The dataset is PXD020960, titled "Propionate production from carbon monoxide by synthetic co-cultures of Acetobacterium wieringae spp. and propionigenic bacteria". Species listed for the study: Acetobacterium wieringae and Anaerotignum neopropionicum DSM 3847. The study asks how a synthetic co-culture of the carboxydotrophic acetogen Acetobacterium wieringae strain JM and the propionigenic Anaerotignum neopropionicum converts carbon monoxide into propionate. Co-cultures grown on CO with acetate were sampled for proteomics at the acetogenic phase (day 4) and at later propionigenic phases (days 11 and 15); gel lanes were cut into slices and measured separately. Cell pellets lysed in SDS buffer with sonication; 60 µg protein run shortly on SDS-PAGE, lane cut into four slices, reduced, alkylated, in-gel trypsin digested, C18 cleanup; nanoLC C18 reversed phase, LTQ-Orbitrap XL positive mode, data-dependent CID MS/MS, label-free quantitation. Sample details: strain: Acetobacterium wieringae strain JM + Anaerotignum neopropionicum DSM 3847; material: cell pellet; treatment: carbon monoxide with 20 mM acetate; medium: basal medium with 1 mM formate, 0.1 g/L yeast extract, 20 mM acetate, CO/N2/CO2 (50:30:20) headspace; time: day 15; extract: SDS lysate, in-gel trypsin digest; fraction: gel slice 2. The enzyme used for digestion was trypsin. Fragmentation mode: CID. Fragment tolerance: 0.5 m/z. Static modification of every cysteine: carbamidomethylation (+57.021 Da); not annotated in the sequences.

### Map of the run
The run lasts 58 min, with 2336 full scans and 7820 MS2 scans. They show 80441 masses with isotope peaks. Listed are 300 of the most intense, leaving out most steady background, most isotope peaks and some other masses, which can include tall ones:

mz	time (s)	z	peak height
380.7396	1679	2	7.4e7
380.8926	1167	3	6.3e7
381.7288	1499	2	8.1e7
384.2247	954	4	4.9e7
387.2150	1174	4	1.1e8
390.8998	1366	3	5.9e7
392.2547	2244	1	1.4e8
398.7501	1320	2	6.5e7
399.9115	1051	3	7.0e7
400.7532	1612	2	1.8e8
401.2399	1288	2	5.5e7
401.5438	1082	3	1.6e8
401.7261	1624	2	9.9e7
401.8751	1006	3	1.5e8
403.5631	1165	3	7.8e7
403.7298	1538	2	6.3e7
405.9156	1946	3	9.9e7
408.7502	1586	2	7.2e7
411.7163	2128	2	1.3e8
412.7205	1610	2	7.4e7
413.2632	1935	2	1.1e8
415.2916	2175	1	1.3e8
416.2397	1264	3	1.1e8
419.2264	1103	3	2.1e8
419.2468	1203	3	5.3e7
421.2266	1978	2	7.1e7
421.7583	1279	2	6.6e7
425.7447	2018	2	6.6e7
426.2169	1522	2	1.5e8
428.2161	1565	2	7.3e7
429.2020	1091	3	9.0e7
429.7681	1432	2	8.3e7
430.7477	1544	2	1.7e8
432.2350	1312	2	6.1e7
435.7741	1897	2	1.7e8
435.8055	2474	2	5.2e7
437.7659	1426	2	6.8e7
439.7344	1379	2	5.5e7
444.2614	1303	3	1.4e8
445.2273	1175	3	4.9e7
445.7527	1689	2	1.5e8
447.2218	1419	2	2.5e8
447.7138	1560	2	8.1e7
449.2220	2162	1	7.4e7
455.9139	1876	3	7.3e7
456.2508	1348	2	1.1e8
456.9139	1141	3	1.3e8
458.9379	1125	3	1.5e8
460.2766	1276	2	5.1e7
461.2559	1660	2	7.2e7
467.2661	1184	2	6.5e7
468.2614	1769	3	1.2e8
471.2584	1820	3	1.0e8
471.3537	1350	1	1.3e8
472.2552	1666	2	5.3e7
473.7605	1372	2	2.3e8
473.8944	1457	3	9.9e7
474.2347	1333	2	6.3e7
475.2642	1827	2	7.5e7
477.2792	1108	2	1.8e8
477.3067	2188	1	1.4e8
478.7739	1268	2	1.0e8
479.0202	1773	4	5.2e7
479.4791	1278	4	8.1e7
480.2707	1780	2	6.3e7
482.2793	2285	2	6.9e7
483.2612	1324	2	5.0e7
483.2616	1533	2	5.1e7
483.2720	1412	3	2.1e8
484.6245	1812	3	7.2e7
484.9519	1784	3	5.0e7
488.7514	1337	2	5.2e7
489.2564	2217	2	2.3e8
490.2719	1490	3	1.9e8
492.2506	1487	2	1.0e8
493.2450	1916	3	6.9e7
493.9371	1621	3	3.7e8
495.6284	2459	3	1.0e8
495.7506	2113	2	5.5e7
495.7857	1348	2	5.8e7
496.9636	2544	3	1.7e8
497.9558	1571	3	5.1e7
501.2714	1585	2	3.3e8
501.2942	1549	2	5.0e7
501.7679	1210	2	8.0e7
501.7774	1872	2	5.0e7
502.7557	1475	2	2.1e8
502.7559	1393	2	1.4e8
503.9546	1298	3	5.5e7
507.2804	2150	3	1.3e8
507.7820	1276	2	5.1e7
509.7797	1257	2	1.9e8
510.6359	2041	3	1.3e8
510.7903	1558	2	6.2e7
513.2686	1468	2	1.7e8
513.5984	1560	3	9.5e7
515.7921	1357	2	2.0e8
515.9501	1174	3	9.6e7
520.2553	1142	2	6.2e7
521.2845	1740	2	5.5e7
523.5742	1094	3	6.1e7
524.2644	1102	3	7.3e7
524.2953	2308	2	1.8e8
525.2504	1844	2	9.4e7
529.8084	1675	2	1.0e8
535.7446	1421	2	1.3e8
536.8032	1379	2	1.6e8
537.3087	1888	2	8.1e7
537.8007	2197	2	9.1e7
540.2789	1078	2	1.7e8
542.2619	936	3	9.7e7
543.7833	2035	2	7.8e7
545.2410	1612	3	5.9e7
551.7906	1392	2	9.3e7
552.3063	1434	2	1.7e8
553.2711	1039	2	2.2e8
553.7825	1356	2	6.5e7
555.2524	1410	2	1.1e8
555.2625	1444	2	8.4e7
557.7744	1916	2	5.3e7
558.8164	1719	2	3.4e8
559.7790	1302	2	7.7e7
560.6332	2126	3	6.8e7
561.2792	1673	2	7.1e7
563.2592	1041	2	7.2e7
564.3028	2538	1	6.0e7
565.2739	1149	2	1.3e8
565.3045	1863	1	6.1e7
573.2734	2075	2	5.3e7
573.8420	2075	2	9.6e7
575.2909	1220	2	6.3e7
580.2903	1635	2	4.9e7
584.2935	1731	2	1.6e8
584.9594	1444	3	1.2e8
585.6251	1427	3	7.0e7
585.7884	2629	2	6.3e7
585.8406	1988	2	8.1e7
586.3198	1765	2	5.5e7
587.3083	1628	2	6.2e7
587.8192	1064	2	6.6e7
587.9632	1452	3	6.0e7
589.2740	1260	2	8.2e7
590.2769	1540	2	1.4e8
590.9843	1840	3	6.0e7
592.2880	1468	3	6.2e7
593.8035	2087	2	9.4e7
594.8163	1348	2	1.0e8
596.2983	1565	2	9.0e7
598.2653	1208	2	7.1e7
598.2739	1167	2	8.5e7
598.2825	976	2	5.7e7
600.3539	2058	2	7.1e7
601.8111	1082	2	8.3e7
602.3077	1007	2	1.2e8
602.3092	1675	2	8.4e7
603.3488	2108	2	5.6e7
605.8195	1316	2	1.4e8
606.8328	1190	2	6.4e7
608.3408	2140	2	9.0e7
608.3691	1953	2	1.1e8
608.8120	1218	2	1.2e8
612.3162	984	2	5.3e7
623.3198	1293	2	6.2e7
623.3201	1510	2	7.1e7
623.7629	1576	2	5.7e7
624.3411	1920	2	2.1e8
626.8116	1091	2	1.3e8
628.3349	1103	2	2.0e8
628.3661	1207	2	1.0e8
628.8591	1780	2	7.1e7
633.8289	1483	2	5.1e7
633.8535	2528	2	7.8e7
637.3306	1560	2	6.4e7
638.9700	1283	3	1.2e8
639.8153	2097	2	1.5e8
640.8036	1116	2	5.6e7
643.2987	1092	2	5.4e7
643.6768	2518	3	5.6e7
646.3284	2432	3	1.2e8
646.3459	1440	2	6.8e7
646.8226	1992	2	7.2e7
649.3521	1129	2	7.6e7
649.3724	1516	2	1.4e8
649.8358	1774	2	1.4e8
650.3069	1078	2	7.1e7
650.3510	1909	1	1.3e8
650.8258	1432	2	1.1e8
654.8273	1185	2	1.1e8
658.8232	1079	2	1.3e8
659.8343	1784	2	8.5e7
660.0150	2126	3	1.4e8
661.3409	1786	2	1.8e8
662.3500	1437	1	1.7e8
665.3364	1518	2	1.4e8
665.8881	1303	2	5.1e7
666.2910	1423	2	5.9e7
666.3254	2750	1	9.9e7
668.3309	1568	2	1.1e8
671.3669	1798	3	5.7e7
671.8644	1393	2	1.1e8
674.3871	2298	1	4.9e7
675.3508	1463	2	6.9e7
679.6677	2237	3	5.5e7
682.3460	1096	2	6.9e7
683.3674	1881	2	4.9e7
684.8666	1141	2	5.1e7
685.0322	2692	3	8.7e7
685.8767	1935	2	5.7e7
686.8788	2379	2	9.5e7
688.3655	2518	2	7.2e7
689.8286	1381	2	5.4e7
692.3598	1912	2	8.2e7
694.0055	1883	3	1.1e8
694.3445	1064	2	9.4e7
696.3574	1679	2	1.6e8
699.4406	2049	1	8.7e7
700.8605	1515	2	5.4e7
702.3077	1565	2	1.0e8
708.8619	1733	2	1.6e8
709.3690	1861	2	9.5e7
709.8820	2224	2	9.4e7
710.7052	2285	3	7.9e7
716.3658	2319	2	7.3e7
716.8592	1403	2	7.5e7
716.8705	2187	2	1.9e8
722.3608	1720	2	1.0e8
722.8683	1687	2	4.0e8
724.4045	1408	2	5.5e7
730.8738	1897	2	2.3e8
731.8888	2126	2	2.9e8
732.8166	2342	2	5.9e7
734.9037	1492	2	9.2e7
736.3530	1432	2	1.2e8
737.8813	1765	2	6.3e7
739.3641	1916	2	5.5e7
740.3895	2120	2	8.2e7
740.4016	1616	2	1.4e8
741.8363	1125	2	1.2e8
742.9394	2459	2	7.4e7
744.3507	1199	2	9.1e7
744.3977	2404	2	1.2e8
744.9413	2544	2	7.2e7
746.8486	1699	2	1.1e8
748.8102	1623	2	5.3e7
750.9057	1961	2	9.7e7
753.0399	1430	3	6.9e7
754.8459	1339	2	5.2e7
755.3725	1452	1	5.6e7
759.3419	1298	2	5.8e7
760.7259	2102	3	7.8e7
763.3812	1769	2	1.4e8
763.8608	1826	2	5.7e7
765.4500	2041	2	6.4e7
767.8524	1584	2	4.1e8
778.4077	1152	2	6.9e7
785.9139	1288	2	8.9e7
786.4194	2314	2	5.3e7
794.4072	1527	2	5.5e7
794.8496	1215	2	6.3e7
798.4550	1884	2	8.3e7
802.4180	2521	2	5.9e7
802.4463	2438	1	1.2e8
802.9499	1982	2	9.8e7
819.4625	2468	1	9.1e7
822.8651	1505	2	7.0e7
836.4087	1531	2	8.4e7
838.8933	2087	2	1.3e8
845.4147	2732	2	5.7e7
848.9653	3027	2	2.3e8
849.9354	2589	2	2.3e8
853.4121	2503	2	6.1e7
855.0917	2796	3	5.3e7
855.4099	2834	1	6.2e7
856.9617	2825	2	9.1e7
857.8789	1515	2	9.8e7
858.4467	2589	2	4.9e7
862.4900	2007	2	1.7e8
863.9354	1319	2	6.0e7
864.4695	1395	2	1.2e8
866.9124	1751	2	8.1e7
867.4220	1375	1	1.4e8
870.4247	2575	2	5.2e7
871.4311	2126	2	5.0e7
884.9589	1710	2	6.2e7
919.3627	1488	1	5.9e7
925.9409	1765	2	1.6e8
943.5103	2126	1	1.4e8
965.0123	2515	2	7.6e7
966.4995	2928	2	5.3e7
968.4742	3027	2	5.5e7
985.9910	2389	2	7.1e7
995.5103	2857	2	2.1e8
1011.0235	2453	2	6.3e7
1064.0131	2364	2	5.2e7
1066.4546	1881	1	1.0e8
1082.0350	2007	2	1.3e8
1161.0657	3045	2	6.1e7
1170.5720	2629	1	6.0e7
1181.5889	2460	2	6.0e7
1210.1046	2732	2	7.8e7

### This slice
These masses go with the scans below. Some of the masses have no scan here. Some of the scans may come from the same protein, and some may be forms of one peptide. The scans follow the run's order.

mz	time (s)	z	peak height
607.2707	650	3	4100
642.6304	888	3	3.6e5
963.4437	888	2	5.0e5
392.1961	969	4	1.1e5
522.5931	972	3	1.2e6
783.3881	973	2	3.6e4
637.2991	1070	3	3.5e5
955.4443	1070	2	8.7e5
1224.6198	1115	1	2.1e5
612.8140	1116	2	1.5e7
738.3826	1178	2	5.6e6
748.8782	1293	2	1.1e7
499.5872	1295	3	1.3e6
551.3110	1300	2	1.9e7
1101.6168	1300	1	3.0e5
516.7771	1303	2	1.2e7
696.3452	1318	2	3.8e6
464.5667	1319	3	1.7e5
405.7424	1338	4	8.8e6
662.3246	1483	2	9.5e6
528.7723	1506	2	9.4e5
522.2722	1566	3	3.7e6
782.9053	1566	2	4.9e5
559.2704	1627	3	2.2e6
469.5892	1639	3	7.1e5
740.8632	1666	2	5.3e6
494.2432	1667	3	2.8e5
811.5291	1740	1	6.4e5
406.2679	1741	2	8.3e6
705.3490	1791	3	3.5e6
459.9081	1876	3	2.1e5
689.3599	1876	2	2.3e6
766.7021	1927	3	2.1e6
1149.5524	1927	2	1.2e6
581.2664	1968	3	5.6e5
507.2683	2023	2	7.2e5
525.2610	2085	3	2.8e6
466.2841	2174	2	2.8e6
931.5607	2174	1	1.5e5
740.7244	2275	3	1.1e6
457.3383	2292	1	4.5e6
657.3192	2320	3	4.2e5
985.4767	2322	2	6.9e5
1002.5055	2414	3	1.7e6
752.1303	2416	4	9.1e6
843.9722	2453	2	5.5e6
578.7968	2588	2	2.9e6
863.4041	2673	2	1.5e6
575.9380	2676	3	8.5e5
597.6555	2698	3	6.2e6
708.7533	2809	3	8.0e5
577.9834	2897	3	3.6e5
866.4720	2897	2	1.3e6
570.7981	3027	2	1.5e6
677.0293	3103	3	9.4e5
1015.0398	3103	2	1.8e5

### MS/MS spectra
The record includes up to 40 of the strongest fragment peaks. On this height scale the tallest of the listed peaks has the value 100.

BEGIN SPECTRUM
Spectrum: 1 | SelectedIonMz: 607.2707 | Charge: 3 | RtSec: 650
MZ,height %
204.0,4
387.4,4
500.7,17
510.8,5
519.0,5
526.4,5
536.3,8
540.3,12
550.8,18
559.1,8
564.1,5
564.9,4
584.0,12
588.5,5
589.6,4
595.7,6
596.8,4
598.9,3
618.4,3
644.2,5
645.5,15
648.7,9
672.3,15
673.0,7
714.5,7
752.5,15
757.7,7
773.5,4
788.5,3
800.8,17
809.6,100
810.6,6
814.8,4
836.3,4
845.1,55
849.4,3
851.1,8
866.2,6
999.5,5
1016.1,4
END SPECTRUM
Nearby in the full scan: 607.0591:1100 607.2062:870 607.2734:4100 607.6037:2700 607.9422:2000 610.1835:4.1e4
Top candidate: MANCNETPEKPETNGK
Estimated confidence: 99%
Alternatives: none close
Peak annotations:
  204.0 y2
  645.5 y6
  773.5 y7
  387.4 y7^2
  999.5 y9
  500.7 y9^2
  550.8 y10^2
  672.3 y12^2
  752.5 y13^2
  809.6 y14^2
  540.3 y14^3
  845.1 y15^2
  588.5 b10^2

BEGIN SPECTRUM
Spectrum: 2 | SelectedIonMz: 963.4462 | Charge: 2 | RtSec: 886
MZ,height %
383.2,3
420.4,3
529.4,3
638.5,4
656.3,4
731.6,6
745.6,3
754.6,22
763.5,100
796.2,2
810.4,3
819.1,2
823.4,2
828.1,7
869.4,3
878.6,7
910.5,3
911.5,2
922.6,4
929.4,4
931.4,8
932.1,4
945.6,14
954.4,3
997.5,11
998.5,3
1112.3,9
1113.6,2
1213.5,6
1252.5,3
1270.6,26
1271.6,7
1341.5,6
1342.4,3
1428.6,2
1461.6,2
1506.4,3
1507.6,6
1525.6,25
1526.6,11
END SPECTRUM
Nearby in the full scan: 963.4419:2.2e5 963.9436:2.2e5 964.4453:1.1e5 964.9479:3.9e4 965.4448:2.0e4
Top candidate: GLTEPSAGTDSSM(ox)QQTTAK
Estimated confidence: 99%
Alternatives: none close
Peak annotations:
  420.4 y4
  823.4 y7
  910.5 y8
  997.5 y9
  1112.3 y10
  1213.5 y11
  1270.6 y12
  1341.5 y13
  1428.6 y14
  1525.6 y15
  763.5 y15^2
  828.1 y16^2
  878.6 y17^2
  656.3 b7
  929.4 b10
  1506.4 b15
  1252.5 y12-H2O
  1507.6 y15-H2O
  383.2 b4-H2O
  638.5 b7-H2O
  796.2 b9-H2O
  754.6 y15-H2O^2 or y15-NH3^2
  954.4 precursor-H2O^2
  1271.6 y12+i
  1342.4 y13+i
  1526.6 y15+i

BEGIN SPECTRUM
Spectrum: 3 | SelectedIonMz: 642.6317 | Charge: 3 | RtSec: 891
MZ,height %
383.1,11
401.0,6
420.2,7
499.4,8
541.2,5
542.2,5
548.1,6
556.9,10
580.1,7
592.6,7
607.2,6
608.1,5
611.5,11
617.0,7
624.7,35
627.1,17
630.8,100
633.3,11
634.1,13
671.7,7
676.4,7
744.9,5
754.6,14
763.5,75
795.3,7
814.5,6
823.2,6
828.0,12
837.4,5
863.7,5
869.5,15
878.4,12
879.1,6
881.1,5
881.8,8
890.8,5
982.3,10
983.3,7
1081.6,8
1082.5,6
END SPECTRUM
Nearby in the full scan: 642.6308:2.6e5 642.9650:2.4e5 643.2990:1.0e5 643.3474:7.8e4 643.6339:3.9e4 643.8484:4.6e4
The same neutral mass as scan 2, at another charge and at about the same time. The peaks in common include scan 2's y4, y15^2, y16^2 and y17^2.
Top candidate: GLTEPSAGTDSSM(ox)QQTTAK
Estimated confidence: 99%
Alternatives: none close
Peak annotations:
  420.2 y4
  676.4 y6
  499.4 y9^2
  556.9 y10^2
  607.2 y11^2
  763.5 y15^2
  828.0 y16^2
  878.4 y17^2
  401.0 b4
  814.5 b9
  869.5 y17-H2O^2
  383.1 b4-H2O
  744.9 b15-H2O^2
  795.3 b16-H2O^2
  627.1 y12-H2O^2 or y12-NH3^2

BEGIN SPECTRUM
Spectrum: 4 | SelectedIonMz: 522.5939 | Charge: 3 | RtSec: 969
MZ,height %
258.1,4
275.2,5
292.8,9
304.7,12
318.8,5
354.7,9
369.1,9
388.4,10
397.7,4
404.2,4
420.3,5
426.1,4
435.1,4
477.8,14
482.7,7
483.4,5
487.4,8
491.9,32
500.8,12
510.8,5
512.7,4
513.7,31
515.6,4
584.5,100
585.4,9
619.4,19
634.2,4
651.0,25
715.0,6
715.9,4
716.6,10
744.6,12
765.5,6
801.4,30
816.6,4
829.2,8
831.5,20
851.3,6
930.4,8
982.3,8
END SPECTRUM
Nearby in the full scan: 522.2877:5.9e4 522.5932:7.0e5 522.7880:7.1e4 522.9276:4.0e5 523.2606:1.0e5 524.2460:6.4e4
Top candidate: HKPCIEGCPVNVR
Estimated confidence: 99%
Alternatives: none close
Peak annotations:
  388.4 y3
  487.4 y4
  584.5 y5
  292.8 y5^2
  744.6 y6
  801.4 y7
  930.4 y8
  651.0 y11^2
  715.0 y12^2
  318.8 b5^2
  765.5 b6
  982.3 b8
  491.9 b8^2
  513.7 y9-H2O^2
  619.4 b5-NH3
  585.4 y5+i

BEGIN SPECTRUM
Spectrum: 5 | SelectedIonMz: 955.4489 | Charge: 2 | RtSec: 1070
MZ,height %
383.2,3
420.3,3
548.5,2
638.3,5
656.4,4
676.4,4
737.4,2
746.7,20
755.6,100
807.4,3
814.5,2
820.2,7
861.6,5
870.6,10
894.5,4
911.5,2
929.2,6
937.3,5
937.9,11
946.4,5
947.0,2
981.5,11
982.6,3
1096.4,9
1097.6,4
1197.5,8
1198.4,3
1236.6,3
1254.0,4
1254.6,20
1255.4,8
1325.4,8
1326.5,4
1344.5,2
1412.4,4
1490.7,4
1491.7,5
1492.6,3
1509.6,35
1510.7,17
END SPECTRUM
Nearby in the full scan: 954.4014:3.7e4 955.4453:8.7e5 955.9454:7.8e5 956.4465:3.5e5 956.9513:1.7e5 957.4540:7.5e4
Relative to scan 3, the neutral mass is about 15.99 Da lighter. The peaks in common include scan 3's b9, y4 and y6. Moved by the same mass, divided by the ion's charge: that scan's y15^2 to 755.6, y17^2 to 870.6.
Top candidate: GLTEPSAGTDSSMQQTTAK
Estimated confidence: 99%
Alternatives: none close
Peak annotations:
  420.3 y4
  548.5 y5
  676.4 y6
  807.4 y7
  894.5 y8
  981.5 y9
  1096.4 y10
  1197.5 y11
  1254.6 y12
  1325.4 y13
  1412.4 y14
  1509.6 y15
  755.6 y15^2
  870.6 y17^2
  656.4 b7
  814.5 b9
  1490.7 b15
  1236.6 y12-H2O
  1491.7 y15-H2O
  746.7 y15-H2O^2
  383.2 b4-H2O
  638.3 b7-H2O
  911.5 b10-H2O
  1344.5 b14-H2O
  946.4 precursor-H2O^2
  982.6 y9+i
  1097.6 y10+i
  1198.4 y11+i
  1255.4 y12+i
  1326.5 y13+i
  1510.7 y15+i

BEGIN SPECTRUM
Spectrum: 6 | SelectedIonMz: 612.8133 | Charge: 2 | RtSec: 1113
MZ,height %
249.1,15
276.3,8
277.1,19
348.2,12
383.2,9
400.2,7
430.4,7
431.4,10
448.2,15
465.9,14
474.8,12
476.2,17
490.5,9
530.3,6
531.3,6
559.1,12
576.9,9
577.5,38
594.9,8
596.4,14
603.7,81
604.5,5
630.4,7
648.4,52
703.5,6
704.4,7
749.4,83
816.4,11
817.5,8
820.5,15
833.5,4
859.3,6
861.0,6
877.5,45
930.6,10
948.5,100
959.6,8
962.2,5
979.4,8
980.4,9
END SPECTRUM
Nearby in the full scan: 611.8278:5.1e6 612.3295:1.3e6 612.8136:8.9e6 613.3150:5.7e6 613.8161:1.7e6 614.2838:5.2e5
Top candidate: YLAGATASDVTR
Estimated confidence: 99%
Alternatives: none close
Peak annotations:
  276.3 y2
  490.5 y4
  648.4 y6
  749.4 y7
  820.5 y8
  877.5 y9
  948.5 y10
  474.8 y10^2
  531.3 y11^2
  277.1 b2
  348.2 b3
  476.2 b5
  859.3 y9-H2O
  430.4 y9-H2O^2
  930.6 y10-H2O
  465.9 y10-H2O^2
  249.1 a2
  448.2 a5
  577.5 y5 or b6
  603.7 precursor-H2O^2

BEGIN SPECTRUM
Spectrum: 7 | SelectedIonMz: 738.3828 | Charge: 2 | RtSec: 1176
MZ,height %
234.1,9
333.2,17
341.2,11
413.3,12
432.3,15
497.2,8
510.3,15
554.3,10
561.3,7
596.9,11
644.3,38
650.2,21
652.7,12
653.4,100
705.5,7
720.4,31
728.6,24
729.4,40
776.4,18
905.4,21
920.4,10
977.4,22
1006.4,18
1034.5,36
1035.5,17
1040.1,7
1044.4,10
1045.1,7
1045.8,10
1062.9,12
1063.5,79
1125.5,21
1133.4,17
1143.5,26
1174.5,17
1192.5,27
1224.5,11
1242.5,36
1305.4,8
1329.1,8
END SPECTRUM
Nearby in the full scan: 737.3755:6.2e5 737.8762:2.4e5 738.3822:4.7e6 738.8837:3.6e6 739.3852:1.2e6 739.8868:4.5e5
Top candidate: AVLEGTENTEVVSK
Estimated confidence: 99%
Alternatives: none close
Peak annotations:
  234.1 y2
  333.2 y3
  432.3 y4
  561.3 y5
  776.4 y7
  905.4 y8
  1006.4 y9
  1063.5 y10
  1192.5 y11
  596.9 y11^2
  1305.4 y12
  653.4 y12^2
  413.3 b4
  1044.4 b10
  1143.5 b11
  1242.5 b12
  1174.5 y11-H2O
  1125.5 b11-H2O
  1224.5 b12-H2O
  644.3 y6-H2O or y12-H2O^2
  729.4 precursor-H2O^2

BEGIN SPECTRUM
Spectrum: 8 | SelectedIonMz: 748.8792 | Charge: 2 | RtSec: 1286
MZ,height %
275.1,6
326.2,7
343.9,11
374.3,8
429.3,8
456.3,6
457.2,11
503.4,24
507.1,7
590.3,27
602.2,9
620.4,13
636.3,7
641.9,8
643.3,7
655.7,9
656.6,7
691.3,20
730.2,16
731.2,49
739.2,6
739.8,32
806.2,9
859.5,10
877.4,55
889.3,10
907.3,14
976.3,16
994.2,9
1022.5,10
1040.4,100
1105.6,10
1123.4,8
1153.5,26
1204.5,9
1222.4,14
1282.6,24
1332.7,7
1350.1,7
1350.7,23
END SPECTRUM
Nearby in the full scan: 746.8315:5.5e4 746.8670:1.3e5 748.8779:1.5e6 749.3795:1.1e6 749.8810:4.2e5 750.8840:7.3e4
Top candidate: ITEIYEGTSEVQK
Estimated confidence: 99%
Alternatives: none close
Peak annotations:
  275.1 y2
  374.3 y3
  503.4 y4
  590.3 y5
  691.3 y6
  877.4 y8
  1040.4 y9
  1153.5 y10
  1282.6 y11
  641.9 y11^2
  343.9 b3
  457.2 b4
  620.4 b5
  806.2 b7
  907.3 b8
  994.2 b9
  1123.4 b10
  1222.4 b11
  1350.7 b12
  730.2 y7-H2O
  859.5 y8-H2O
  1022.5 y9-H2O
  326.2 b3-H2O
  602.2 b5-H2O
  889.3 b8-H2O
  976.3 b9-H2O
  1105.6 b10-H2O
  1204.5 b11-H2O
  1332.7 b12-H2O
  429.3 a4
  731.2 b6-H2O or y7-NH3
  739.8 precursor-H2O^2

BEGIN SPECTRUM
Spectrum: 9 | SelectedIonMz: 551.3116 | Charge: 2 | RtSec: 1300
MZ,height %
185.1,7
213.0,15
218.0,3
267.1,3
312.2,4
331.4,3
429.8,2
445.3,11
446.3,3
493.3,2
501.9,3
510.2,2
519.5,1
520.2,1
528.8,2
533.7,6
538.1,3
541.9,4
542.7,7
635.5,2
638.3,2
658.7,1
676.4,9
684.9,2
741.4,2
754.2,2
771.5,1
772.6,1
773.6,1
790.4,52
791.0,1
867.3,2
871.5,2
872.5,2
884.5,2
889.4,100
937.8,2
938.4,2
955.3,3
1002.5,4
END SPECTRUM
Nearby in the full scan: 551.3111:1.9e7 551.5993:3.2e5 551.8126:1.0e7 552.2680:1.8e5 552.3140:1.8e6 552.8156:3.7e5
Top candidate: VLVNETDIAK
Estimated confidence: 99%
Alternatives: none close
Peak annotations:
  218.0 y2
  331.4 y3
  676.4 y6
  790.4 y7
  889.4 y8
  445.3 y8^2
  1002.5 y9
  501.9 y9^2
  213.0 b2
  312.2 b3
  955.3 b9
  871.5 y8-H2O
  538.1 b5-NH3
  938.4 b9-NH3
  185.1 a2

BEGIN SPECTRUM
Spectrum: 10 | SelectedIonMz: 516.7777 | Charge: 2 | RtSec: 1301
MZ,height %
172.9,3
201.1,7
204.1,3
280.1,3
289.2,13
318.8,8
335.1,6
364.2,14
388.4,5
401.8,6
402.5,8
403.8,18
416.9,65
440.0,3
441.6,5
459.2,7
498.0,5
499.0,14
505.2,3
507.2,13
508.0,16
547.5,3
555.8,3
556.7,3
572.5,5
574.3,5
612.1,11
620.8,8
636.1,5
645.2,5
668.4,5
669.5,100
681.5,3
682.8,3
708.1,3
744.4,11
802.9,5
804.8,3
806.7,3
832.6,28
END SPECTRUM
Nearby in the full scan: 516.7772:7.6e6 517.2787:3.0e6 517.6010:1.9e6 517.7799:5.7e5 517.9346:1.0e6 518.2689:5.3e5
Top candidate: AEYPIAVNR
Estimated confidence: 99%
Alternatives: none close
Peak annotations:
  289.2 y2
  459.2 y4
  572.5 y5
  669.5 y6
  832.6 y7
  416.9 y7^2
  201.1 b2
  364.2 b3
  574.3 b5
  744.4 b7
  508.0 precursor-H2O^2

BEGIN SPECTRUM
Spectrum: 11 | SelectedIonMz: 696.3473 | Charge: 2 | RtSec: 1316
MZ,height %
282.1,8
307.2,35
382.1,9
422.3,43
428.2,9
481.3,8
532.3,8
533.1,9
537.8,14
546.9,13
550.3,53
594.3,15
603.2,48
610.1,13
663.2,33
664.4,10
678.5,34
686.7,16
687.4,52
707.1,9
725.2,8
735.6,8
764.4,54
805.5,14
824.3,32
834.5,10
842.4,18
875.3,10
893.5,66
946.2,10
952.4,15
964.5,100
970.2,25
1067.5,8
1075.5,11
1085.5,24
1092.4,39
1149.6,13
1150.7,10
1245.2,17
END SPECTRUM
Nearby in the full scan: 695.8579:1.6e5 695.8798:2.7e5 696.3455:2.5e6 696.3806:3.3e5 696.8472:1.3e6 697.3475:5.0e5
Top candidate: VSIQAETLQDCK
Estimated confidence: 99%
Alternatives: none close
Peak annotations:
  307.2 y2
  422.3 y3
  550.3 y4
  663.2 y5
  764.4 y6
  893.5 y7
  964.5 y8
  1092.4 y9
  546.9 y9^2
  603.2 y10^2
  428.2 b4
  842.4 b8
  1085.5 b10
  532.3 y4-H2O
  533.1 y4-NH3
  875.3 y7-H2O
  1075.5 y9-NH3
  537.8 y9-H2O^2
  594.3 y10-H2O^2
  282.1 b3-H2O
  481.3 b5-H2O
  952.4 b9-H2O
  1067.5 b10-H2O
  687.4 precursor-H2O^2
  664.4 y5+i

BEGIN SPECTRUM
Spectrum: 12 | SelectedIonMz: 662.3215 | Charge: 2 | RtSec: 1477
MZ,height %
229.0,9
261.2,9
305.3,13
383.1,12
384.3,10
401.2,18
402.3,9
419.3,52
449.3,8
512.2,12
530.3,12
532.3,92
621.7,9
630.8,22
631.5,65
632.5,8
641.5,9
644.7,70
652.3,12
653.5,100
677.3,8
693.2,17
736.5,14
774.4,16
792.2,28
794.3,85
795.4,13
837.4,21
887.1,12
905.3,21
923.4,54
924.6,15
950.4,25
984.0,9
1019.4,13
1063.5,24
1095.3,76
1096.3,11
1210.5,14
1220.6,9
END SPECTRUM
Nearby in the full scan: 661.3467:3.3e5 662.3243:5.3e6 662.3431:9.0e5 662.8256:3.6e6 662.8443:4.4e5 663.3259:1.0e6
Top candidate: LDGDEYVLNGTK
Estimated confidence: 99%
Alternatives: none close
Peak annotations:
  305.3 y3
  419.3 y4
  532.3 y5
  631.5 y6
  794.3 y7
  923.4 y8
  1095.3 y10
  1210.5 y11
  229.0 b2
  401.2 b4
  530.3 b5
  693.2 b6
  792.2 b7
  905.3 b8
  1019.4 b9
  383.1 b4-H2O
  512.2 b5-H2O
  774.4 b7-H2O
  653.5 precursor-H2O^2
  632.5 y6+i
  795.4 y7+i
  924.6 y8+i
  1096.3 y10+i

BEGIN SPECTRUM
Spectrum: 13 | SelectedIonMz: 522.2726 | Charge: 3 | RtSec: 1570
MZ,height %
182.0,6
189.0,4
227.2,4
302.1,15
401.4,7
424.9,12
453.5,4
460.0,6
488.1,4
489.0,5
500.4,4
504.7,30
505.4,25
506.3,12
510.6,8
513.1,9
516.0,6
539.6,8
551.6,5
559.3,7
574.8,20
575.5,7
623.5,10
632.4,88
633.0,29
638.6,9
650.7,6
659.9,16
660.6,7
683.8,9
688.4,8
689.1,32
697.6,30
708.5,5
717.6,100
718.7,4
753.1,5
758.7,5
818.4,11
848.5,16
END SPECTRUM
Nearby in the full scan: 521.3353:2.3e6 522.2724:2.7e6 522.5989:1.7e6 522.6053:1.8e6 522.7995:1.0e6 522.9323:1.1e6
Top candidate: MGIDATKPLSGYSPK
Estimated confidence: 99%
Alternatives: none close
Peak annotations:
  638.6 y6
  848.5 y8
  424.9 y8^2
  489.0 y9^2
  539.6 y10^2
  574.8 y11^2
  632.4 y12^2
  689.1 y13^2
  302.1 b3
  488.1 b5
  227.2 y2-NH3
  623.5 y12-H2O^2
  708.5 y14-H2O^2
  717.6 y14^2 or b7

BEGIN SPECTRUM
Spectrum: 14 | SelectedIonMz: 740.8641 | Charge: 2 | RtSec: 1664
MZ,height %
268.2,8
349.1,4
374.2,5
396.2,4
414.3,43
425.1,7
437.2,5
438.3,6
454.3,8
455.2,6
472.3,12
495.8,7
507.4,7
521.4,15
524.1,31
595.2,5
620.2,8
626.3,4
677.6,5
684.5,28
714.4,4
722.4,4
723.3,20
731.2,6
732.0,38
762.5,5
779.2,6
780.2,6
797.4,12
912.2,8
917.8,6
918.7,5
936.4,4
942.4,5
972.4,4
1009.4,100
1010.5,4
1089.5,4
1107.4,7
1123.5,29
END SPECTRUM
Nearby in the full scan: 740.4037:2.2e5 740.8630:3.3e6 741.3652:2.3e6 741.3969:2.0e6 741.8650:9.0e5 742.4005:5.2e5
Top candidate: GTAQNPDIYFQAR
Estimated confidence: 99%
Alternatives: none close
Peak annotations:
  374.2 y3
  521.4 y4
  912.2 y7
  1009.4 y8
  1123.5 y9
  626.3 y10^2
  472.3 b5
  1107.4 b10
  454.3 b5-H2O
  942.4 b9-H2O
  1089.5 b10-H2O
  684.5 y5 or b7
  797.4 y6 or b8
  732.0 precursor-H2O^2
  1010.5 y8+i

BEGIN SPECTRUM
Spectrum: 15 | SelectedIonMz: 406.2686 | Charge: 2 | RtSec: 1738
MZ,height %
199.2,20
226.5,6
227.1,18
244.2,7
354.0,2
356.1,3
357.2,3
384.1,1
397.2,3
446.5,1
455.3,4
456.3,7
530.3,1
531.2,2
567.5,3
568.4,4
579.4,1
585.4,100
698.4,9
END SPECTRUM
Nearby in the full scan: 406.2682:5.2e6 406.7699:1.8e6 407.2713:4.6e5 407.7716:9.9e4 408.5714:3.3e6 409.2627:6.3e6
Top candidate: LLEVLPK
Estimated confidence: 99%
Alternatives: none close
Peak annotations:
  244.2 y2
  357.2 y3
  456.3 y4
  585.4 y5
  698.4 y6
  227.1 b2
  356.1 b3
  455.3 b4
  568.4 b5
  199.2 a2
  397.2 precursor-H2O^2

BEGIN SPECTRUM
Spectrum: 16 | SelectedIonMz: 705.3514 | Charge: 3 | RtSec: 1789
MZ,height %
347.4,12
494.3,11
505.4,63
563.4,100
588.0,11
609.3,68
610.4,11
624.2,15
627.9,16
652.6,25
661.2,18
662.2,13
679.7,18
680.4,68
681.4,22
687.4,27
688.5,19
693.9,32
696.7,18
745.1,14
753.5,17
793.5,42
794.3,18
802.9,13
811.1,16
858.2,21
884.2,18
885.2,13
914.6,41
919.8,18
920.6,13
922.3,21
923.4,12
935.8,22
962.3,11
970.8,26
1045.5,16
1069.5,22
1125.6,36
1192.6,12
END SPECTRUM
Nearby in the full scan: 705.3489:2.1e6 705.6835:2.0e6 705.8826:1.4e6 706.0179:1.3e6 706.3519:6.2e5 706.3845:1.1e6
Top candidate: KIGQFQNTQFELADM(ox)ATR
Estimated confidence: 99%
Alternatives: none close
Peak annotations:
  347.4 y3
  494.3 y4
  609.3 y5
  680.4 y6
  793.5 y7
  922.3 y8
  1069.5 y9
  1045.5 b9
  1192.6 b10
  753.5 b13^2
  811.1 b14^2
  970.8 b17^2
  588.0 b10-H2O^2
  652.6 b11-H2O^2
  610.4 y5+i
  681.4 y6+i
  794.3 y7+i
  923.4 y8+i

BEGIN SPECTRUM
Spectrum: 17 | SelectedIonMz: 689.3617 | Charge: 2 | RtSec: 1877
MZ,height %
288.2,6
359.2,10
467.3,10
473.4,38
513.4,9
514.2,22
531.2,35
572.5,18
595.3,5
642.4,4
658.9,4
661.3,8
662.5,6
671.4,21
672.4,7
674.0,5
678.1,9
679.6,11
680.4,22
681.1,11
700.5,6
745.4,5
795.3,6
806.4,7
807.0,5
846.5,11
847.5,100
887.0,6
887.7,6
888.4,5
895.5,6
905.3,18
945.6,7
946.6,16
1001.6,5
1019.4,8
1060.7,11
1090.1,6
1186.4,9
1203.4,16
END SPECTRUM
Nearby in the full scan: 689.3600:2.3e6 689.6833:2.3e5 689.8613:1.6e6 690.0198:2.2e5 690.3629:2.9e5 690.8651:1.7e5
Top candidate: STENVFQVNAIR
Estimated confidence: 99%
Alternatives: none close
Peak annotations:
  288.2 y2
  359.2 y3
  473.4 y4
  572.5 y5
  700.5 y6
  847.5 y7
  946.6 y8
  1060.7 y9
  595.3 y10^2
  531.2 b5
  678.1 b6
  806.4 b7
  905.3 b8
  1019.4 b9
  1203.4 b11
  513.4 b5-H2O
  514.2 b5-NH3
  661.3 b6-NH3
  888.4 b8-NH3
  1001.6 b9-H2O
  1186.4 b11-NH3
  680.4 precursor-H2O^2

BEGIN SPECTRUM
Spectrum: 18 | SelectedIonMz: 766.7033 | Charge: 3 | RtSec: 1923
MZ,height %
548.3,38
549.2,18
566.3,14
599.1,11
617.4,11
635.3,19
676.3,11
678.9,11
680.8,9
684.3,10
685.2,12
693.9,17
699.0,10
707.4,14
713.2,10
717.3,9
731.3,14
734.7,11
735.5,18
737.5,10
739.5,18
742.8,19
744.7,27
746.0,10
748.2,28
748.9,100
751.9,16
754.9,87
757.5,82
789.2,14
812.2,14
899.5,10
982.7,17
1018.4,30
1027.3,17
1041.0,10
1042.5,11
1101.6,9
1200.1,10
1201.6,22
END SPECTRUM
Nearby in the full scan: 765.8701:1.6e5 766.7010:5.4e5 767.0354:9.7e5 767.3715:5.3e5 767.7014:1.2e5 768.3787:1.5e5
Top candidate: LGAFGLTEPSAGTDSSMQQTTAK
Estimated confidence: 60%
Alternatives: none close
Peak annotations:
  548.3 y5
  676.3 y6
  599.1 y11^2
  754.9 y15^2
  1101.6 b12
  812.2 b17^2
  1041.0 b21^2
  737.5 b16-H2O^2
  549.2 y5+i

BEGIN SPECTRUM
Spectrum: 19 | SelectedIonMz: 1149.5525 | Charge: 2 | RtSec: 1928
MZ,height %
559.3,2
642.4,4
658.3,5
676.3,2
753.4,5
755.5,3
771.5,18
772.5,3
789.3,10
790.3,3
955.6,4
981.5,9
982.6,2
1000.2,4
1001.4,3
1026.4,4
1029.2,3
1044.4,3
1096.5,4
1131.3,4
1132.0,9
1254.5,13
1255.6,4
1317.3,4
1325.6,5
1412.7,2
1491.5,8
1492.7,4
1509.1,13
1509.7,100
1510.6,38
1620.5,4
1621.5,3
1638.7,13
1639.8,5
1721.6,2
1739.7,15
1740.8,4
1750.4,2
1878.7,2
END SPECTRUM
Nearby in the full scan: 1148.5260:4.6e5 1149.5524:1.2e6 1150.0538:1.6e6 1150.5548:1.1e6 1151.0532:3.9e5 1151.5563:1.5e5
Against scan 5, the neutral mass is about 388.21 Da heavier. The peaks in common include that scan's y6, y9, y10, y12, y13, y14, y15 and y15^2. Shifted by that mass: that scan's b7 to 1044.4 (b11 here), b15 to 1878.7 (b19 here).
Top candidate: LGAFGLTEPSAGTDSSMQQTTAK
Estimated confidence: 99%
Alternatives: none close
Peak annotations:
  676.3 y6
  981.5 y9
  1096.5 y10
  1254.5 y12
  1325.6 y13
  1412.7 y14
  1509.7 y15
  755.5 y15^2
  1638.7 y16
  1739.7 y17
  1029.2 y20^2
  559.3 b6
  789.3 b8
  1044.4 b11
  1491.5 b16
  1878.7 b19
  658.3 y6-H2O
  1721.6 y17-H2O
  642.4 b7-H2O
  771.5 b8-H2O
  1026.4 b11-H2O
  772.5 b8-H2O+i
  982.6 y9+i
  1255.6 y12+i
  1510.6 y15+i
  1639.8 y16+i
  1740.8 y17+i

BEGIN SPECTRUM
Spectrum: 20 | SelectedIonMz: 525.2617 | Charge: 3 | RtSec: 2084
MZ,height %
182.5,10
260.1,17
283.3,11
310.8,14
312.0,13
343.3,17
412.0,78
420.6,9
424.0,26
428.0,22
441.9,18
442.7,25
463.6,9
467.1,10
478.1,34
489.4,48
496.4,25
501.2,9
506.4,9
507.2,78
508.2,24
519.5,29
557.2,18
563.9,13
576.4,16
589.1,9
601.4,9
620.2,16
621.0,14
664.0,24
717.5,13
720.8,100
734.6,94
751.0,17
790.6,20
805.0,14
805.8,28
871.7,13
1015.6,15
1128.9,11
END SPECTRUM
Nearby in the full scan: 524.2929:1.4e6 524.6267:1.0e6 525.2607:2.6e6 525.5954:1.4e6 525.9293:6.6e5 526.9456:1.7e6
Top candidate: HLLDFTINPDTCK
Estimated confidence: 85%
Alternatives: none close
Peak annotations:
  620.2 y5
  310.8 y5^2
  734.6 y6
  424.0 y7^2
  420.6 b7^2
  478.1 b8^2
  412.0 b7-H2O^2
  519.5 precursor-H2O^3

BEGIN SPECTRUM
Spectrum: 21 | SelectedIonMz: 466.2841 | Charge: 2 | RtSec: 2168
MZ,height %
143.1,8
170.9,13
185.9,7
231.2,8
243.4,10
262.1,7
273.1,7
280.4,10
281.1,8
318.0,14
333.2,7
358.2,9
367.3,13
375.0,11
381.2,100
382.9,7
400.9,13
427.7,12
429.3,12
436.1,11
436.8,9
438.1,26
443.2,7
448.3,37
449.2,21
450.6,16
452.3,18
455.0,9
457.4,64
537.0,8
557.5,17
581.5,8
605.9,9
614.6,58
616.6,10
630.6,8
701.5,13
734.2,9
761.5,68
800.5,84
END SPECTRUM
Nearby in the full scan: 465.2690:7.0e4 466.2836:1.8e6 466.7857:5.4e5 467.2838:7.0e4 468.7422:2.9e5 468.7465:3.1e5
Top candidate: GLFGKPTVL
Estimated confidence: 99%
Alternatives: none close
Peak annotations:
  231.2 y2
  429.3 y4
  557.5 y5
  614.6 y6
  761.5 y7
  381.2 y7^2
  438.1 y8^2
  318.0 b3
  701.5 b7
  800.5 b8
  400.9 b8^2
  143.1 a2
  457.4 precursor-H2O^2

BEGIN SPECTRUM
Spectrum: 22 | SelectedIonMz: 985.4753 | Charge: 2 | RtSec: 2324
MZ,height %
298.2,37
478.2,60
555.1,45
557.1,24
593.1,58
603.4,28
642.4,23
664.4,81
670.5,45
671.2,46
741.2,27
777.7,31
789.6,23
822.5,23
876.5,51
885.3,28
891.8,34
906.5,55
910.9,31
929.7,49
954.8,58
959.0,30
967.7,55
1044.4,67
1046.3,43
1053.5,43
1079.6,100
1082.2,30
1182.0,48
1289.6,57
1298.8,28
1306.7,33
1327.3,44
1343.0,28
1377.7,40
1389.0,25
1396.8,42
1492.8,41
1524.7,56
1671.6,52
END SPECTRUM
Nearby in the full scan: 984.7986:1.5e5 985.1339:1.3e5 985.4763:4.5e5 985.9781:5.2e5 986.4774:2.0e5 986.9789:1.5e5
Top candidate: IGQFQNTQFELADMATR
Estimated confidence: 99%
Alternatives: none close
Peak annotations:
  478.2 y4
  593.1 y5
  664.4 y6
  777.7 y7
  906.5 y8
  1053.5 y9
  1396.8 y12
  1524.7 y13
  1671.6 y14
  789.6 b7
  1306.7 b11
  1377.7 b12
  1492.8 b13
  557.1 b5-NH3
  671.2 b6-NH3

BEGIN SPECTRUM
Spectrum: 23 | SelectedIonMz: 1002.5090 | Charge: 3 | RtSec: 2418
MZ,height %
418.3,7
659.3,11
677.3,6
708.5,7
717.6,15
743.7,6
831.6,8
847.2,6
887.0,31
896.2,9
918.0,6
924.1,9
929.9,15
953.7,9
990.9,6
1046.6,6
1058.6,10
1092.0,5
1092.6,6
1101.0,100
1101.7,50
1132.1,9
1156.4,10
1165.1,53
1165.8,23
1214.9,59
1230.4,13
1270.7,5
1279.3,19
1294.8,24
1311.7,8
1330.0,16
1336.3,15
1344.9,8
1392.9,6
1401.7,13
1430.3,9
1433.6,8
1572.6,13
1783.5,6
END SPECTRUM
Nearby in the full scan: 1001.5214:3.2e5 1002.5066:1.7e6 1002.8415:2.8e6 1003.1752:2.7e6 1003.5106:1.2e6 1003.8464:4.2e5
Top candidate: FAETEVKPLAEELDEEERFPVETLGK
Estimated confidence: 99%
Alternatives: none close
Peak annotations:
  418.3 y4
  1046.6 y9
  1433.6 y12
  717.6 y12^2
  831.6 y14^2
  896.2 y15^2
  1101.0 y19^2
  1165.1 y20^2
  1214.9 y21^2
  1279.3 y22^2
  1330.0 y23^2
  929.9 y24^3
  677.3 b6
  1572.6 b14
  1058.6 b18^2
  1132.1 b19^2
  1230.4 b21^2
  1294.8 b22^2
  1401.7 b24^2
  1430.3 b25^2
  1092.0 y19-H2O^2
  659.3 b6-H2O
  1336.3 b23-H2O^2
  1392.9 b24-H2O^2
  887.0 y23^3 or y15-H2O^2
  924.1 y24-H2O^3 or y24-NH3^3
  953.7 y25^3 or b25^3
  1156.4 y20-H2O^2 or y20-NH3^2

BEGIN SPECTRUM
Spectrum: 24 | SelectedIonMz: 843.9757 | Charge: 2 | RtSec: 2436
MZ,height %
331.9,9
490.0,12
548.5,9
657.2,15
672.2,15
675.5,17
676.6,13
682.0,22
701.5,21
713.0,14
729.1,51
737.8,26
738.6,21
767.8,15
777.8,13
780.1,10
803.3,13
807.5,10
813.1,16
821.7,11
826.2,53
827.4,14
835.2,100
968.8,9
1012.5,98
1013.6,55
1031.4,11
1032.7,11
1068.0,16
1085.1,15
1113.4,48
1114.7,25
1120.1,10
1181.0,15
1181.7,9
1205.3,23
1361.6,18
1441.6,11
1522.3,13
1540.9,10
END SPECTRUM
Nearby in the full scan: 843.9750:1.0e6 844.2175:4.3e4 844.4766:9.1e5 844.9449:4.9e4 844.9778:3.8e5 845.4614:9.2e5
Top candidate: VLLTM(ox)TPVDVINEVK
Estimated confidence: 99%
Alternatives: none close
Peak annotations:
  701.5 y6
  1012.5 y9
  1113.4 y10
  1361.6 y12
  737.8 y13^2
  675.5 b6
  1441.6 b13
  1540.9 b14
  548.5 y10-H2O^2
  729.1 y13-H2O^2
  657.2 b6-H2O
  835.2 precursor-H2O^2
  1013.6 y9+i

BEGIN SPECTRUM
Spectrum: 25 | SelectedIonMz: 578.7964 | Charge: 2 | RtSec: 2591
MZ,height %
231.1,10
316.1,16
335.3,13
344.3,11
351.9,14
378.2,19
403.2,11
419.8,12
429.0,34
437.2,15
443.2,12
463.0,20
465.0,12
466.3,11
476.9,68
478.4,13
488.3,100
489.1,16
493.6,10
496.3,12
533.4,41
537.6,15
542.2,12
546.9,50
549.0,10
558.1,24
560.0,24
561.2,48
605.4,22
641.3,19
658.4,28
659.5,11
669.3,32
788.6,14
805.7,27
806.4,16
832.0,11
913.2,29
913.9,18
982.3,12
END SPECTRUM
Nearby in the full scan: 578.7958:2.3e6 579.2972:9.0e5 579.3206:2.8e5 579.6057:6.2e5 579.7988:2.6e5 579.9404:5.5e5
Top candidate: FGFM(ox)GIPFPK
Estimated confidence: 99%
Alternatives: none close
Peak annotations:
  488.3 y4
  658.4 y6
  805.7 y7
  403.2 y7^2
  476.9 y8^2
  351.9 b3
  669.3 b6
  641.3 y6-NH3 or a6
  659.5 y6+i

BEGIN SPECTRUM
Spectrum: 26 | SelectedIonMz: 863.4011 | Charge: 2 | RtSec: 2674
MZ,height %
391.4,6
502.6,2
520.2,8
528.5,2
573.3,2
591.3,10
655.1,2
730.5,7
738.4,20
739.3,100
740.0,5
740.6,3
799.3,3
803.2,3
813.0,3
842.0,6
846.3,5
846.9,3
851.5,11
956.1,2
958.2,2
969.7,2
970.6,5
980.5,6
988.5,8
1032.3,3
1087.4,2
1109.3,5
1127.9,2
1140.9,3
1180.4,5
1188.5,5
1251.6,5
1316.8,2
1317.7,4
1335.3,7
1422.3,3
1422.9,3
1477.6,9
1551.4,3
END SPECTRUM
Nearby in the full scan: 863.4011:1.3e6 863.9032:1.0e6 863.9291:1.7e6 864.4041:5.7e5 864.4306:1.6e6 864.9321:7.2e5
Top candidate: TFPEAAEELFAESER
Estimated confidence: 99%
Alternatives: none close
Peak annotations:
  391.4 y3
  520.2 y4
  591.3 y5
  738.4 y6
  851.5 y7
  980.5 y8
  1180.4 y10
  1251.6 y11
  1477.6 y13
  739.3 y13^2
  813.0 y14^2
  988.5 b9
  573.3 y5-H2O
  970.6 b9-H2O
  1188.5 b11-H2O
  1317.7 b12-H2O

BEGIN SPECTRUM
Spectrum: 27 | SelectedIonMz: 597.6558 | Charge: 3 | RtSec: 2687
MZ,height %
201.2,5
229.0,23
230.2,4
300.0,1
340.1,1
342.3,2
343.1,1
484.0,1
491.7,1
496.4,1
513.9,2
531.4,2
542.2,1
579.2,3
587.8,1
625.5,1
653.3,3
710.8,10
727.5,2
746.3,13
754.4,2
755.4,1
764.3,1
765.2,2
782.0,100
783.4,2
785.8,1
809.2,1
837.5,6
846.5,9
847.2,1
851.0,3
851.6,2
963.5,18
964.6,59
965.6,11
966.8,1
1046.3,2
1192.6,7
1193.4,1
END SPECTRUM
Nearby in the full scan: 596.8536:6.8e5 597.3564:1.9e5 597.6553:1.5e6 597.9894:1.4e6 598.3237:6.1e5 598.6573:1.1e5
Top candidate: VEAADIPELVEEHLVK
Estimated confidence: 99%
Alternatives: none close
Peak annotations:
  1192.6 y10
  653.3 y11^2
  710.8 y12^2
  746.3 y13^2
  782.0 y14^2
  846.5 y15^2
  229.0 b2
  837.5 y15-H2O^2
  201.2 a2
  1193.4 y10+i

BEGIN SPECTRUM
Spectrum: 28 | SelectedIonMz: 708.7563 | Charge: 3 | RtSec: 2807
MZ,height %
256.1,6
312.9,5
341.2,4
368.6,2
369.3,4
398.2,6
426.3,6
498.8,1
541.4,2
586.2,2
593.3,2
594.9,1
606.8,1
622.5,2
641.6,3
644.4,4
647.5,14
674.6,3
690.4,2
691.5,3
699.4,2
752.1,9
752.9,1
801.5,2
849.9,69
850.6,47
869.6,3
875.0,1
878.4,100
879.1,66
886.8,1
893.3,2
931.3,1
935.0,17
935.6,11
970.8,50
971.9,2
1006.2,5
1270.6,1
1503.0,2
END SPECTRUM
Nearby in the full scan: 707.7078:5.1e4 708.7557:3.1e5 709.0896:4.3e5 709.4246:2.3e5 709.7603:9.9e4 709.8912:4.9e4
Top candidate: LAAIGPVPEVLNLTHPELIK
Estimated confidence: 90%
Alternatives: none close
Peak annotations:
  1503.0 y13
  752.1 y13^2
  849.9 y15^2
  878.4 y16^2
  586.2 y16^3
  935.0 y17^2
  970.8 y18^2
  647.5 y18^3
  1006.2 y19^2
  256.1 b3
  369.3 b4
  426.3 b5
  644.4 b13^2
  869.6 y16-H2O^2
  341.2 a4
  398.2 a5
  691.5 a8

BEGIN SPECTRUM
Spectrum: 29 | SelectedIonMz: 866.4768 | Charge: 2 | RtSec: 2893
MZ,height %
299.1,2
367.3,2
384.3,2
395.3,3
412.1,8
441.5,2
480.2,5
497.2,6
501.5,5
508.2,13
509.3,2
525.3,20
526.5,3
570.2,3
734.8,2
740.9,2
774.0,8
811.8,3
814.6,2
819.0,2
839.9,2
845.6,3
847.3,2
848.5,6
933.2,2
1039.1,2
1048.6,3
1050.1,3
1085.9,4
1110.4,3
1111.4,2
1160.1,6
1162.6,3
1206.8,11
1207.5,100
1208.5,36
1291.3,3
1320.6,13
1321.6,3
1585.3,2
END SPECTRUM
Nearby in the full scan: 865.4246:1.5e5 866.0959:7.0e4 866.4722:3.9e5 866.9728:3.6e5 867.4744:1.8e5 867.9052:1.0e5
Top candidate: LANIIPIEQAVEYMK
Estimated confidence: 99%
Alternatives: none close
Peak annotations:
  570.2 y4
  1110.4 y9
  1207.5 y10
  1320.6 y11
  299.1 b3
  412.1 b4
  525.3 b5
  1162.6 b11
  395.3 b4-NH3
  508.2 b5-NH3
  847.3 b8-NH3
  497.2 a5
  509.3 b5-NH3+i
  526.5 b5+i
  1111.4 y9+i
  1208.5 y10+i
  1321.6 y11+i

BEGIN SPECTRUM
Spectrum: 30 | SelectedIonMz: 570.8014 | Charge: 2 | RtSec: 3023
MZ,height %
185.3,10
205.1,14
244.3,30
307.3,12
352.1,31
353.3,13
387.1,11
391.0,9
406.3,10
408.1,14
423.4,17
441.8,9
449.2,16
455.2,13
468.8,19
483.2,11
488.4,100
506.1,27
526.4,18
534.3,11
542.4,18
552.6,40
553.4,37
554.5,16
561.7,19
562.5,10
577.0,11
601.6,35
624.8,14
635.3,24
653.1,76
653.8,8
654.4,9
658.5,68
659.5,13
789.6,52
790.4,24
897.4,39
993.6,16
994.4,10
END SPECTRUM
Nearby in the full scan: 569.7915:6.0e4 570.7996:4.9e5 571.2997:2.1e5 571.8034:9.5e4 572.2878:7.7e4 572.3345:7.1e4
Against scan 25, this peptide measures about 15.99 Da lighter. Shared peaks include that scan's b3, y4 and y6. Shifted by that mass, divided by the ion's charge: scan 25's y7 to 789.6, y8^2 to 468.8.
Top candidate: FGFMGIPFPK
Estimated confidence: 99%
Alternatives: none close
Peak annotations:
  244.3 y2
  488.4 y4
  601.6 y5
  658.5 y6
  789.6 y7
  468.8 y8^2
  993.6 y9
  205.1 b2
  352.1 b3
  483.2 b4
  897.4 b8
  635.3 b6-H2O
  455.2 a4
  561.7 precursor-H2O^2
  659.5 y6+i
  790.4 y7+i

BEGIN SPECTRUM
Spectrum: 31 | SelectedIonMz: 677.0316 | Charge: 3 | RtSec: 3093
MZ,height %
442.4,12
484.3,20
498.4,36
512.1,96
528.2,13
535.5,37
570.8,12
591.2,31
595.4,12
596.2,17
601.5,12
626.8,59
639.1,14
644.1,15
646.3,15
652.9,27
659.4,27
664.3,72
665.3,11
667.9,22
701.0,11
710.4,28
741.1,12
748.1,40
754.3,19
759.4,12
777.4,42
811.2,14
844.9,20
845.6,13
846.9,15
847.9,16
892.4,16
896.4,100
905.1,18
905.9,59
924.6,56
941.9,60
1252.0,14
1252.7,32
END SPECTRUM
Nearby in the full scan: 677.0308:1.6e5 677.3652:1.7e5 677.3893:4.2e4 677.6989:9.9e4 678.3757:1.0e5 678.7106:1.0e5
Top candidate: IGIASQALGIAEGAIEECVK
Estimated confidence: 99%
Alternatives: none close
Peak annotations:
  535.5 y4
  664.3 y5
  777.4 y6
  442.4 b5
  754.3 b8
  924.6 b10
  498.4 b11^2
  591.2 b13^2
  1252.7 b14
  626.8 b14^2
  748.1 b16^2
  892.4 b18^2
  941.9 b19^2
  646.3 y5-H2O
  759.4 y6-H2O
  665.3 y5+i

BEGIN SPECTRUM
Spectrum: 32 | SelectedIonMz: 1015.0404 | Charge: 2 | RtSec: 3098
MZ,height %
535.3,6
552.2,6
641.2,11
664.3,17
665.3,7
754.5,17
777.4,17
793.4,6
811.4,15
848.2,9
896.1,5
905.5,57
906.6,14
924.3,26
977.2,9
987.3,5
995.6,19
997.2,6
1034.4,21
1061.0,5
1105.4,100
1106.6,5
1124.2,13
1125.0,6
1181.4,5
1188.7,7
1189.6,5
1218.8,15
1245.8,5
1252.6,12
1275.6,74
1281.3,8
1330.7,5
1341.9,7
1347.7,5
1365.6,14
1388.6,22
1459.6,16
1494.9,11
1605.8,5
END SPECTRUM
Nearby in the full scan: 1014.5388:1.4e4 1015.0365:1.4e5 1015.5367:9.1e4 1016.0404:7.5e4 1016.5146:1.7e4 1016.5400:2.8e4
Same neutral mass as scan 31, at another charge and at about the same time. Recurring here: that scan's b8, b10, b14, y4, y5 and y6.
Top candidate: IGIASQALGIAEGAIEECVK
Estimated confidence: 99%
Alternatives: none close
Peak annotations:
  535.3 y4
  664.3 y5
  777.4 y6
  848.2 y7
  905.5 y8
  1034.4 y9
  1105.4 y10
  1275.6 y12
  1388.6 y13
  1459.6 y14
  641.2 b7
  754.5 b8
  811.4 b9
  924.3 b10
  995.6 b11
  1181.4 b13
  1252.6 b14
  1365.6 b15
  1494.9 b16
  552.2 b6-H2O
  793.4 b9-H2O
  1347.7 b15-H2O
  1605.8 b17-H2O
  665.3 y5+i
  906.6 y8+i

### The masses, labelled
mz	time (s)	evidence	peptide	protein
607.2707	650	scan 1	MANCNETPEKPETNGK	gltD
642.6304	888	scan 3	GLTEPSAGTDSSM(ox)QQTTAK	Acyl-CoA dehydrogenase (A0A136WB49)
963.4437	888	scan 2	GLTEPSAGTDSSM(ox)QQTTAK	Acyl-CoA dehydrogenase (A0A136WB49)
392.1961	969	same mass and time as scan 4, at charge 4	HKPCIEGCPVNVR	gltD
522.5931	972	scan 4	HKPCIEGCPVNVR	gltD
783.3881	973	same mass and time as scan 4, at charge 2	HKPCIEGCPVNVR	gltD
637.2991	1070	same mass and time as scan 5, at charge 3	GLTEPSAGTDSSMQQTTAK	Acyl-CoA dehydrogenase (A0A136WB49)
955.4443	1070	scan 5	GLTEPSAGTDSSMQQTTAK	Acyl-CoA dehydrogenase (A0A136WB49)
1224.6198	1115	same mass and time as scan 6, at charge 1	YLAGATASDVTR	Acyl-CoA dehydrogenase (A0A136WB49)
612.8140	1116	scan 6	YLAGATASDVTR	Acyl-CoA dehydrogenase (A0A136WB49)
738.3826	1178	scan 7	AVLEGTENTEVVSK	yknX
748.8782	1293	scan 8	ITEIYEGTSEVQK	Acyl-CoA dehydrogenase (A0A136WB49)
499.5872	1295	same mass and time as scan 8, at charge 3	ITEIYEGTSEVQK	Acyl-CoA dehydrogenase (A0A136WB49)
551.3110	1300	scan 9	VLVNETDIAK	yknX
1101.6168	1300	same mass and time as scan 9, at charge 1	VLVNETDIAK	yknX
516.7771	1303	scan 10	AEYPIAVNR	NADH-quinone oxidoreductase subunit NuoF (A0A1F2PMM4)
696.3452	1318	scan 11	VSIQAETLQDCK	yknX
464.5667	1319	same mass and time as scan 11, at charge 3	VSIQAETLQDCK	yknX
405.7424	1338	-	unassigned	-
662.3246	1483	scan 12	LDGDEYVLNGTK	Acyl-CoA dehydrogenase (A0A136WB49)
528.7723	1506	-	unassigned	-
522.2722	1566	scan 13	MGIDATKPLSGYSPK	UbiD family decarboxylase (A0A5D0WJQ7)
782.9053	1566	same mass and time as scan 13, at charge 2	MGIDATKPLSGYSPK	UbiD family decarboxylase (A0A5D0WJQ7)
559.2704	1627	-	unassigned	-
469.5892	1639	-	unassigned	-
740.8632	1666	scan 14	GTAQNPDIYFQAR	Pyruvate:ferredoxin oxidoreductase (A0A136WEC6)
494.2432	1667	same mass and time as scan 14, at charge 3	GTAQNPDIYFQAR	Pyruvate:ferredoxin oxidoreductase (A0A136WEC6)
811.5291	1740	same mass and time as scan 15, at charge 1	LLEVLPK	Pyruvate:ferredoxin oxidoreductase (A0A136WEC6)
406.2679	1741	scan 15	LLEVLPK	Pyruvate:ferredoxin oxidoreductase (A0A136WEC6)
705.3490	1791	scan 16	KIGQFQNTQFELADM(ox)ATR	Acyl-CoA dehydrogenase (A0A136WB49)
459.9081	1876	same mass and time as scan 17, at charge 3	STENVFQVNAIR	UbiD family decarboxylase (A0A5D0WJQ7)
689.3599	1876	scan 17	STENVFQVNAIR	UbiD family decarboxylase (A0A5D0WJQ7)
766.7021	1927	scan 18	LGAFGLTEPSAGTDSSMQQTTAK (uncertain)	Acyl-CoA dehydrogenase (A0A136WB49), if the peptide is right
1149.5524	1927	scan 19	LGAFGLTEPSAGTDSSMQQTTAK	Acyl-CoA dehydrogenase (A0A136WB49)
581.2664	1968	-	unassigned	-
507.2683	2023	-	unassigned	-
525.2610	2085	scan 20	HLLDFTINPDTCK	NADH-quinone oxidoreductase subunit NuoF (A0A1F2PMM4)
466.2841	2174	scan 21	GLFGKPTVL	NADH-quinone oxidoreductase subunit NuoF (A0A1F2PMM4)
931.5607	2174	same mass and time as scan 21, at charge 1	GLFGKPTVL	NADH-quinone oxidoreductase subunit NuoF (A0A1F2PMM4)
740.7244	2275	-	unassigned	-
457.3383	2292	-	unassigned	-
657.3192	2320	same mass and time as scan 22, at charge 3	IGQFQNTQFELADMATR	Acyl-CoA dehydrogenase (A0A136WB49)
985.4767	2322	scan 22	IGQFQNTQFELADMATR	Acyl-CoA dehydrogenase (A0A136WB49)
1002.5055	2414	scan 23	FAETEVKPLAEELDEEERFPVETLGK	Acyl-CoA dehydrogenase (A0A136WB49)
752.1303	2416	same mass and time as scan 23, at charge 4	FAETEVKPLAEELDEEERFPVETLGK	Acyl-CoA dehydrogenase (A0A136WB49)
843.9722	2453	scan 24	VLLTM(ox)TPVDVINEVK	NADH-quinone oxidoreductase subunit NuoF (A0A1F2PMM4)
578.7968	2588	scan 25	FGFM(ox)GIPFPK	Acyl-CoA dehydrogenase (A0A136WB49)
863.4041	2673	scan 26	TFPEAAEELFAESER	Pyruvate:ferredoxin oxidoreductase (A0A136WEC6)
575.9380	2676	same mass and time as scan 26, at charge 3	TFPEAAEELFAESER	Pyruvate:ferredoxin oxidoreductase (A0A136WEC6)
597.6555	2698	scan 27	VEAADIPELVEEHLVK	NADH-quinone oxidoreductase subunit NuoF (A0A1F2PMM4)
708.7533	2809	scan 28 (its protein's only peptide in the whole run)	LAAIGPVPEVLNLTHPELIK	Methionine synthase (A0ABY6HG85) (rests on one peptide)
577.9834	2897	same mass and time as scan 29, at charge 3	LANIIPIEQAVEYMK	Pyruvate:ferredoxin oxidoreductase (A0A136WEC6)
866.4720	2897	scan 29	LANIIPIEQAVEYMK	Pyruvate:ferredoxin oxidoreductase (A0A136WEC6)
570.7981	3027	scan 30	FGFMGIPFPK	Acyl-CoA dehydrogenase (A0A136WB49)
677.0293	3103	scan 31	IGIASQALGIAEGAIEECVK	Acyl-CoA dehydrogenase (A0A136WB49)
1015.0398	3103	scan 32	IGIASQALGIAEGAIEECVK	Acyl-CoA dehydrogenase (A0A136WB49)

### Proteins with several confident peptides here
- Scans 1 and 4: 2 peptides of Glutamate synthase [NADPH] small chain (gltD, A0A136WHL3, Anaerotignum neopropionicum). These scans cover residues 47-59 and 126-141 of its 463 residues.
- Scans 2, 3, 5, 6, 8, 12, 16, 19, 22, 23, 25, 30, 31 and 32: 10 peptides of Acyl-CoA dehydrogenase (acdA_2, A0A136WB49, Anaerotignum neopropionicum). These scans cover residues 19-44, 48-57, 120-154, 244-263, 274-291, 321-332 and 358-370 of its 380 residues. Scan 18 may belong here too.
- Scans 7, 9 and 11: 3 peptides of Putative efflux system component YknX (yknX, A0A136WEF7, Anaerotignum neopropionicum). These scans cover residues 56-69, 186-197 and 239-248 of its 393 residues.
- Scans 10, 20, 21, 24 and 27: 5 peptides of NADH-quinone oxidoreductase subunit NuoF (hndC_1, A0A1F2PMM4, Acetobacterium wieringae). These scans cover residues 70-85, 146-160, 240-248, 314-322 and 540-552 of its 599 residues.
- Scans 13 and 17: 2 peptides of UbiD family decarboxylase (FXB42_12370, A0A5D0WJQ7, Acetobacterium wieringae). These scans cover residues 271-282 and 420-434 of its 453 residues.
- Scans 14, 15, 26 and 29: 4 peptides of Pyruvate:ferredoxin oxidoreductase (nifJ_3, A0A136WEC6, Anaerotignum neopropionicum). These scans cover residues 217-229, 313-319, 569-583 and 1146-1160 of its 1175 residues.